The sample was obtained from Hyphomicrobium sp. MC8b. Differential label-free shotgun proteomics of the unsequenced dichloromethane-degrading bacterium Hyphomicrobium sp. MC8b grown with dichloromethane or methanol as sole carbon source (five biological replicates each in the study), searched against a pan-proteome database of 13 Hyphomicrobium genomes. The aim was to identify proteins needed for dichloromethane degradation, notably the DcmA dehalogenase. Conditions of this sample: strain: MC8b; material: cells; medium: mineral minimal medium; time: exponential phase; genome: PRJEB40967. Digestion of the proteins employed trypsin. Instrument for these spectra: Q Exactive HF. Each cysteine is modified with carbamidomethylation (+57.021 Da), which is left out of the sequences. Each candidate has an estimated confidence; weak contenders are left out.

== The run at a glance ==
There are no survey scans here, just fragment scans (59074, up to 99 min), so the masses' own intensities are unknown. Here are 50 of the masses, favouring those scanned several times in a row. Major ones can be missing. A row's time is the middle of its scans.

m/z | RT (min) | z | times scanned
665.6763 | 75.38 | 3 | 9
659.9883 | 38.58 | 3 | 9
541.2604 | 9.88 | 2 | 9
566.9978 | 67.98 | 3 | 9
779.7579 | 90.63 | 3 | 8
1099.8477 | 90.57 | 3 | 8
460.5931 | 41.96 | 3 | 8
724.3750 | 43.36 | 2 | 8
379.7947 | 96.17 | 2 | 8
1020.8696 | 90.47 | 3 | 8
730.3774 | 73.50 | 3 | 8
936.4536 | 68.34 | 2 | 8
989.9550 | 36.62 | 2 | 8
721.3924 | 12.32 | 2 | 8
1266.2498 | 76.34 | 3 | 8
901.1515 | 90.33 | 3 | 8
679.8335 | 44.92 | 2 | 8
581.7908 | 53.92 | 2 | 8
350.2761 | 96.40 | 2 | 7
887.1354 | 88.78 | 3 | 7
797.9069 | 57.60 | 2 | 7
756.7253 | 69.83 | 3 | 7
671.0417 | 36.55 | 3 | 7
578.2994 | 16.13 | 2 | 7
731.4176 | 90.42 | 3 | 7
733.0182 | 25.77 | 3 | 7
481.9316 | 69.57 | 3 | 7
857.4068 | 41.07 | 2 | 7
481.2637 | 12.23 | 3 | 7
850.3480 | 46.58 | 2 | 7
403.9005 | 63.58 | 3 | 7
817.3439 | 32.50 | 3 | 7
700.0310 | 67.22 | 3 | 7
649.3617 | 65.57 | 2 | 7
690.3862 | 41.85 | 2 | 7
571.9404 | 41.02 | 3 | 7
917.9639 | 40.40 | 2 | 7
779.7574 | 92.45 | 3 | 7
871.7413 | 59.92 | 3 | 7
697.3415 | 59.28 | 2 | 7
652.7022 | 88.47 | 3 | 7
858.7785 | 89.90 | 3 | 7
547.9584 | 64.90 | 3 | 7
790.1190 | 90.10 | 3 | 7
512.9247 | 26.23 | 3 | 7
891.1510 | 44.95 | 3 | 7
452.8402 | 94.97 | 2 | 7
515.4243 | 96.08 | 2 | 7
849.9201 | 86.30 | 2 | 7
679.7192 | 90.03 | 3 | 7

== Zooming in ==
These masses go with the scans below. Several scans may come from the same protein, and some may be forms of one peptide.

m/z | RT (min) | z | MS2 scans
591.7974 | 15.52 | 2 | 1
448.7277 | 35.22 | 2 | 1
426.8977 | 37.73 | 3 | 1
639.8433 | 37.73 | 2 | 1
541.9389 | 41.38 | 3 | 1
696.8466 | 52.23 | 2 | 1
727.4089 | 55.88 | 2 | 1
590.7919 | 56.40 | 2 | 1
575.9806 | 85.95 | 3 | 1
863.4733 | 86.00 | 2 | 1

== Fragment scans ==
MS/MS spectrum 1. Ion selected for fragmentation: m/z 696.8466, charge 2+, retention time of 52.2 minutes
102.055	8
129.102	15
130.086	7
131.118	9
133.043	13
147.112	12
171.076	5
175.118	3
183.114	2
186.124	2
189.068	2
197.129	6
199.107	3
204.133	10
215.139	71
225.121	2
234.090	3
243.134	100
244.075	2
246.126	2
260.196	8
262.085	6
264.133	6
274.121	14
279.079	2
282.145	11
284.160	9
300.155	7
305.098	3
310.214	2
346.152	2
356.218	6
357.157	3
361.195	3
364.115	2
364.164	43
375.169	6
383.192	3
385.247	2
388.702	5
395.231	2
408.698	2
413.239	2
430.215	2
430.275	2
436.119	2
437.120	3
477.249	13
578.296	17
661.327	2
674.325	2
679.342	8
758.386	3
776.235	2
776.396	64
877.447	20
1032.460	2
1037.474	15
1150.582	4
Putative peptide: IEICTPTTLCGK (firm, 99%)
Protein: Uncharacterized conserved protein, DUF2147 family (SAMN04488557_2897, A0A1I7NQP0, Hyphomicrobium facile)
Labelled peaks: 243.134 (b2), 215.139 (a2), 776.396 (y7), 364.164 (y3), 877.447 (y8), 578.296 (y5), 129.102 (y1-H2O), 1037.474 (y9), 274.121 (internal IC), 477.249 (y4), 133.043 (imm. C(cam)), 147.112 (y1), 282.145 (internal TPT-H2O), 204.133 (y2), 679.342 (y6), 102.055 (imm. E), 300.155 (internal TPT), 130.086 (y1-NH3), 375.169 (internal ICT), 262.085 (internal CT), 356.218 (b3), 388.702 (y7++), 234.090 (internal CT-CO), 357.157 (internal ICT-H2O), 199.107 (internal TP), 758.386 (y7-H2O), 413.239 (internal PTTL), 246.126 (internal IC-CO), 430.215 (y8-H2O++), 225.121 (b2-H2O), 661.327 (y6-H2O), 186.124 (y2-H2O), 346.152 (y3-H2O), 244.075 (internal CT-H2O)

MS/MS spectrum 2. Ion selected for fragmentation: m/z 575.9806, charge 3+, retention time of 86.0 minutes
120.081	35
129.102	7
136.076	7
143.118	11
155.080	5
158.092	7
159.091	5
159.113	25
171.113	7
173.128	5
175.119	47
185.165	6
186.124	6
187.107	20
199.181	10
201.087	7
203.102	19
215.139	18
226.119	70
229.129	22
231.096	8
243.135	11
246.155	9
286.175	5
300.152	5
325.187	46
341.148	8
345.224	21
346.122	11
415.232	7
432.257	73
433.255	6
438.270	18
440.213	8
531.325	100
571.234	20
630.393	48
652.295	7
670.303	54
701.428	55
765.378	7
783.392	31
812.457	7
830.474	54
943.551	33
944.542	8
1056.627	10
Putative peptide: TEDPQVLLEAVVSVAR (good, 90%)
Protein: Two component transcriptional regulator, LuxR family (SAMN04488557_3115, A0A1I7NRV3, Hyphomicrobium facile)
Labelled peaks: 531.325 (y5), 432.257 (y4), 226.119 (internal PQ), 701.428 (y7), 830.474 (y8), 670.303 (b6), 630.393 (y6), 175.119 (y1), 325.187 (internal PQV), 943.551 (y9), 783.392 (b7), 159.113 (internal VS-CO), 229.129 (y2-NH3), 345.224 (y3), 571.234 (b5), 187.107 (internal VS), 203.102 (a2), 438.270 (internal PQVL), 215.139 (internal LE-CO), 346.122 (b3), 243.135 (internal LE), 143.118 (internal AV-CO), 1056.627 (y10), 246.155 (y2), 231.096 (b2), 440.213 (internal DPQV), 341.148 (internal DPQ), 158.092 (y1-NH3), 652.295 (b6-H2O), 201.087 (internal EA), 765.378 (b7-H2O), 415.232 (y4-NH3), 171.113 (internal AV), 812.457 (y8-H2O), 286.175 (internal VVS), 300.152 (internal EAV)

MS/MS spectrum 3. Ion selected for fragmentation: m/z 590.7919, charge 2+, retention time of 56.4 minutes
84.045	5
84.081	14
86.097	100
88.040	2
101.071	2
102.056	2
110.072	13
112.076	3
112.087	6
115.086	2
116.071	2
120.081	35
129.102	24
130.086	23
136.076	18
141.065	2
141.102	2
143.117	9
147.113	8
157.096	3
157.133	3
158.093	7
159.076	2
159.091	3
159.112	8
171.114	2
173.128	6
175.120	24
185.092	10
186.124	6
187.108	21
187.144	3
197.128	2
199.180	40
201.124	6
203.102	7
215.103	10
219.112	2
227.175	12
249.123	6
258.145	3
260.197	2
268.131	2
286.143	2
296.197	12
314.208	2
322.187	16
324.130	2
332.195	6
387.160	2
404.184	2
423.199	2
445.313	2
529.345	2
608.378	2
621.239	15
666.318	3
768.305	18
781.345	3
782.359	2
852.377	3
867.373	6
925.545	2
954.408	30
Putative peptide: LISVFGCGGDR (firm, 99%)
Protein: UDP-N-acetylmuramoyl-L-alanyl-D-glutamate--2,6-diaminopimelate ligase (murE, A0A1I7MTZ2, Hyphomicrobium facile)
Labelled peaks: 86.097 (imm. L/I), 199.180 (a2), 120.081 (imm. F), 954.408 (y9), 175.120 (y1), 187.108 (internal SV), 768.305 (y7), 621.239 (y6), 227.175 (b2), 296.197 (b3-H2O), 159.112 (internal SV-CO), 158.093 (y1-NH3), 173.128 (internal IS-CO), 112.087 (imm. R-NH3), 201.124 (internal IS), 867.373 (y8), 404.184 (y4), 387.160 (y4-NH3), 314.208 (b3), 88.040 (imm. D)

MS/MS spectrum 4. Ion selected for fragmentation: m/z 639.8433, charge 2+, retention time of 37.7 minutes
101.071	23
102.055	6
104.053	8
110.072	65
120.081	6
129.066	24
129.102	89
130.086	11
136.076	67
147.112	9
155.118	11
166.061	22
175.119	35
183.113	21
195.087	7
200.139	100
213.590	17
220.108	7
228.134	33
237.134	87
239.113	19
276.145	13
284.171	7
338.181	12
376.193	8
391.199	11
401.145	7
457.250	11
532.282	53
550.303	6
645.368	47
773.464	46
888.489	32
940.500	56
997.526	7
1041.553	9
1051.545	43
Putative peptide: NLYDKLGVSNR (firm, 99%)
Protein: Two component transcriptional regulator, LuxR family (SAMN04488557_3115, A0A1I7NRV3, Hyphomicrobium facile)
Labelled peaks: 200.139 (a2), 136.076 (imm. Y), 532.282 (y5), 645.368 (y6), 773.464 (y7), 1051.545 (y9), 175.119 (y1), 228.134 (b2), 888.489 (y8), 457.250 (y4-H2O), 391.199 (b3), 376.193 (y3)

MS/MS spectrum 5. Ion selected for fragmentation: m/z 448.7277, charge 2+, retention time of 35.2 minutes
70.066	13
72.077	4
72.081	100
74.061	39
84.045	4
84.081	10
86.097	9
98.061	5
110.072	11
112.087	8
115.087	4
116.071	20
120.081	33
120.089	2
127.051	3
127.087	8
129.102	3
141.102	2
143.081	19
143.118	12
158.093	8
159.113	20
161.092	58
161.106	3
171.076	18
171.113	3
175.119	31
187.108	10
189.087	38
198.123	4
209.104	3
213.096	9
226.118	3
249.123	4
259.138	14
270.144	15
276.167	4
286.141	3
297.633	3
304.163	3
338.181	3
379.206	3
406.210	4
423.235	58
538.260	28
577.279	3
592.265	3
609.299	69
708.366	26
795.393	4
Putative peptide: TSVADFTR (firm, 99%)
Protein: UDP-N-acetylmuramoyl-L-alanyl-D-glutamate--2,6-diaminopimelate ligase (murE, A0A1I7MTZ2, Hyphomicrobium facile)
Labelled peaks: 72.081 (imm. V), 609.299 (y5), 161.092 (a2), 423.235 (y3), 74.061 (a1), 189.087 (b2), 120.081 (imm. F), 175.119 (y1), 538.260 (y4), 708.366 (y6), 159.113 (internal SV-CO), 171.076 (b2-H2O), 270.144 (b3-H2O), 259.138 (y2-NH3), 143.118 (internal VA-CO), 187.108 (internal SV), 158.093 (y1-NH3), 112.087 (imm. R-NH3), 276.167 (y2), 795.393 (y7), 249.123 (internal FT), 406.210 (y3-NH3), 171.113 (internal VA), 592.265 (y5-NH3), 286.141 (internal VAD)

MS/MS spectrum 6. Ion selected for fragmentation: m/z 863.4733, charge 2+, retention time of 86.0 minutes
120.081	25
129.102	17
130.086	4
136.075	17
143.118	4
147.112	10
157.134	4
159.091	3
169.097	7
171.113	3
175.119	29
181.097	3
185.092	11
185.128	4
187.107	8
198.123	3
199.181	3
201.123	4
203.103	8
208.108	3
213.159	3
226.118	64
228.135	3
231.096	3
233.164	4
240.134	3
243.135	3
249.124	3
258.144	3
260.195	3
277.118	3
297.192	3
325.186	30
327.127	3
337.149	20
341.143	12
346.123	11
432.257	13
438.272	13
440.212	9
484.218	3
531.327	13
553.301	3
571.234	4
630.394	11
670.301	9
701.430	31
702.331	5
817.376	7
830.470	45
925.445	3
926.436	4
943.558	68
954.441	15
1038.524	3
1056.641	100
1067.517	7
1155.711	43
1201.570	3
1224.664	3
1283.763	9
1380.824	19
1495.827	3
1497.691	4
Same neutral mass as scan 2, in a different charge state and at about the same time. Shared peaks include that scan's y1, y4, y5, y6, y7, y8, y9 and y10.
Putative peptide: TEDPQVLLEAVVSVAR (firm, 99%)
Protein: Two component transcriptional regulator, LuxR family (SAMN04488557_3115, A0A1I7NRV3, Hyphomicrobium facile)
Labelled peaks: 1056.641 (y10), 943.558 (y9), 226.118 (internal PQ), 830.470 (y8), 1155.711 (y11), 701.430 (y7), 325.186 (internal PQV), 175.119 (y1), 1380.824 (y13), 438.272 (internal PQVL), 531.327 (y5), 432.257 (y4), 341.143 (internal DPQ), 630.394 (y6), 346.123 (b3), 1283.763 (y12), 440.212 (internal DPQV), 670.301 (b6), 203.103 (a2), 187.107 (internal VS), 169.097 (internal VS-H2O), 571.234 (b5), 143.118 (internal AV-CO), 240.134 (internal SVA-H2O), 243.135 (internal LE), 1495.827 (y14), 198.123 (internal PQ-CO), 228.135 (internal QV), 213.159 (internal VL), 231.096 (b2), 258.144 (internal SVA), 171.113 (internal AV)

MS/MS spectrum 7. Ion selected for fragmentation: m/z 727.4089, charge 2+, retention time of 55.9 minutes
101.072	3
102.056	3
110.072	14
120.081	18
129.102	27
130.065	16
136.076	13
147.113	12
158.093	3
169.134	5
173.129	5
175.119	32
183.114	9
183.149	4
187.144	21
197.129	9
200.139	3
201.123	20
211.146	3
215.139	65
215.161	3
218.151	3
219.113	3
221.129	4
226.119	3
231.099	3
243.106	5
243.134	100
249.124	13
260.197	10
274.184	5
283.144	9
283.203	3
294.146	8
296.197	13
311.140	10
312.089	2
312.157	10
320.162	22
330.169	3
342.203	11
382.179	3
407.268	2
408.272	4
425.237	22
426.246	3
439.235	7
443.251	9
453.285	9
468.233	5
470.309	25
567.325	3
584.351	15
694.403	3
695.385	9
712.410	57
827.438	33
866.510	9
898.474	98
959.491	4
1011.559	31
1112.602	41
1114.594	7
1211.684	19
Putative peptide: IEVTIADQNPVVR (good, 90%)
Protein: Two component transcriptional regulator, LuxR family (SAMN04488557_3115, A0A1I7NRV3, Hyphomicrobium facile)
Labelled peaks: 243.134 (b2), 898.474 (y8), 215.139 (a2), 712.410 (y6), 1112.602 (y10), 827.438 (y7), 175.119 (y1), 1011.559 (y9), 470.309 (y4), 425.237 (b4-H2O), 201.123 (internal VT), 1211.684 (y11), 584.351 (y5), 296.197 (internal PVV), 342.203 (b3), 183.114 (internal VT-H2O), 197.129 (internal PV), 443.251 (b4), 453.285 (y4-NH3), 695.385 (y6-NH3), 274.184 (y2), 169.134 (internal PV-CO), 173.129 (internal VT-CO), 158.093 (y1-NH3), 102.056 (imm. E), 101.072 (imm. Q), 567.325 (y5-NH3)

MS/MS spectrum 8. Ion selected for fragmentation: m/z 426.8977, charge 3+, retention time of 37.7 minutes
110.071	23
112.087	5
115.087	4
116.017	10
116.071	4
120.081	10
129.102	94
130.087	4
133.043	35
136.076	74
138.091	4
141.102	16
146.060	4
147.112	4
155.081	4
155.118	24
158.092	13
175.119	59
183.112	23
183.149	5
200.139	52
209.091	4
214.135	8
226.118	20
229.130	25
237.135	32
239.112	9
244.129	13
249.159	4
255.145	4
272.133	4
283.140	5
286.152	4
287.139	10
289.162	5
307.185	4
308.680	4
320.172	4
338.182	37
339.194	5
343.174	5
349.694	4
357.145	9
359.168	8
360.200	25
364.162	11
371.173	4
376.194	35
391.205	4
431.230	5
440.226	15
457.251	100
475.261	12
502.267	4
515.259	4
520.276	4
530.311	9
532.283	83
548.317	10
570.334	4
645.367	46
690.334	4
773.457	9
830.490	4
Same neutral mass as scan 4, at another charge and at about the same time. The peaks in common include scan 4's y1, y3, y5, y6 and y7.
Putative peptide: NLYDKLGVSNR (firm, 99%)
Protein: Two component transcriptional regulator, LuxR family (SAMN04488557_3115, A0A1I7NRV3, Hyphomicrobium facile)
Labelled peaks: 457.251 (y4-H2O), 532.283 (y5), 136.076 (imm. Y), 175.119 (y1), 200.139 (a2), 645.367 (y6), 376.194 (y3), 229.130 (y4-H2O++), 158.092 (y1-NH3), 244.129 (internal DK), 475.261 (y4), 773.457 (y7), 359.168 (y3-NH3), 112.087 (imm. R-NH3), 289.162 (y2), 515.259 (y5-NH3), 520.276 (internal LYDK), 272.133 (y2-NH3)

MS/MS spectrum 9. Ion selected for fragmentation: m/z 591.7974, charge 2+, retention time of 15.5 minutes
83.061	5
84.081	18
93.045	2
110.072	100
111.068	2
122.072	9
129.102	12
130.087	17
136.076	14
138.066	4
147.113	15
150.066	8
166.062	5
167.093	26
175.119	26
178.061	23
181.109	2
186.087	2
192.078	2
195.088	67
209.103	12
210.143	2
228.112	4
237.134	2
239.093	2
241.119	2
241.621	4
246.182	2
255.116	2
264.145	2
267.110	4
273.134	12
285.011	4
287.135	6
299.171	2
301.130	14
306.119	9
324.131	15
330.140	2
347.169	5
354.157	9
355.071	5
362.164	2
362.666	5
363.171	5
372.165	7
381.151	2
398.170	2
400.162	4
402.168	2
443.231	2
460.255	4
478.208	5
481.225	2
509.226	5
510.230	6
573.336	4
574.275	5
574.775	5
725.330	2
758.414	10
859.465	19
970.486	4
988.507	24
Putative peptide: GHETGQIIGDR (firm, 99%)
Protein: UDP-N-acetylmuramoyl-L-alanyl-D-glutamate--2,6-diaminopimelate ligase (murE, A0A1I7MTZ2, Hyphomicrobium facile)
Labelled peaks: 110.072 (imm. H), 195.088 (b2), 167.093 (a2), 175.119 (y1), 988.507 (y9), 859.465 (y8), 324.131 (b3), 758.414 (y7), 306.119 (b3-H2O), 287.135 (internal TGQ), 347.169 (y3), 267.110 (internal HE), 573.336 (y5), 460.255 (y4), 330.140 (y3-NH3), 299.171 (internal GQI), 186.087 (internal GQ)

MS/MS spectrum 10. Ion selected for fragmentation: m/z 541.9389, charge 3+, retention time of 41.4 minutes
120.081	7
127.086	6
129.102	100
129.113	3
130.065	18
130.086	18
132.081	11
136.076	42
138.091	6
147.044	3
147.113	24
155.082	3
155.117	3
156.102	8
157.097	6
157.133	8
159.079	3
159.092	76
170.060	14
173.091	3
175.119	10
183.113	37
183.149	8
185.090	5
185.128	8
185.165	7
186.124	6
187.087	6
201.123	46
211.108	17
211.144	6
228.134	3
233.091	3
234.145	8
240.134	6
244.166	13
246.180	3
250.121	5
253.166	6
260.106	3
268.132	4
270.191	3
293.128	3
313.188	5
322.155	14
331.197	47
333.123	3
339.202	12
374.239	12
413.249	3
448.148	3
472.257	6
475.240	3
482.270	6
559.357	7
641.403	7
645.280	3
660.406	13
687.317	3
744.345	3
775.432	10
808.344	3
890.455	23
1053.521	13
Putative peptide: EVGVWYDDTGKGAVK (firm, 99%)
Protein: Uncharacterized conserved protein, DUF2147 family (SAMN04488557_2897, A0A1I7NQP0, Hyphomicrobium facile)
Labelled peaks: 129.102 (y1-H2O), 159.092 (imm. W), 201.123 (a2), 136.076 (imm. Y), 147.113 (y1), 890.455 (y9), 130.086 (y1-NH3), 211.108 (b2-H2O), 1053.521 (y10), 660.406 (y7), 374.239 (y4), 775.432 (y8), 559.357 (y6), 268.132 (b3-H2O), 228.134 (internal GAV), 246.180 (y2)

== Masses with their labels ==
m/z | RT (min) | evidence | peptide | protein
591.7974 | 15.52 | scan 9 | GHETGQIIGDR | murE
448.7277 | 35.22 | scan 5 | TSVADFTR | murE
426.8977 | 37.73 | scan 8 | NLYDKLGVSNR | Two component transcriptional regulator, LuxR family (A0A1I7NRV3)
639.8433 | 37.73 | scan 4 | NLYDKLGVSNR | Two component transcriptional regulator, LuxR family (A0A1I7NRV3)
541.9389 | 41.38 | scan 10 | EVGVWYDDTGKGAVK | Uncharacterized conserved protein, DUF2147 family (A0A1I7NQP0)
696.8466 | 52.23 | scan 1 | IEICTPTTLCGK | Uncharacterized conserved protein, DUF2147 family (A0A1I7NQP0)
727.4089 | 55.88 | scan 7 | IEVTIADQNPVVR | Two component transcriptional regulator, LuxR family (A0A1I7NRV3)
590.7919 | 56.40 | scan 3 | LISVFGCGGDR | murE
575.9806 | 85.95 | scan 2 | TEDPQVLLEAVVSVAR | Two component transcriptional regulator, LuxR family (A0A1I7NRV3)
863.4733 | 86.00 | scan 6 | TEDPQVLLEAVVSVAR | Two component transcriptional regulator, LuxR family (A0A1I7NRV3)

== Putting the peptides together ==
- Scans 1 and 10: 2 peptides of Uncharacterized conserved protein, DUF2147 family (SAMN04488557_2897, A0A1I7NQP0, Hyphomicrobium facile). These scans cover residues 45-71 of its 237 residues.
- Scans 2, 4, 6, 7 and 8: 3 peptides of Two component transcriptional regulator, LuxR family (SAMN04488557_3115, A0A1I7NRV3, Hyphomicrobium facile). These scans cover residues 5-17, 108-123 and 181-191 of its 207 residues.
- Scans 3, 5 and 9: 3 peptides of UDP-N-acetylmuramoyl-L-alanyl-D-glutamate--2,6-diaminopimelate ligase (murE, A0A1I7MTZ2, Hyphomicrobium facile). These scans cover residues 114-121, 371-381 and 455-465 of its 481 residues.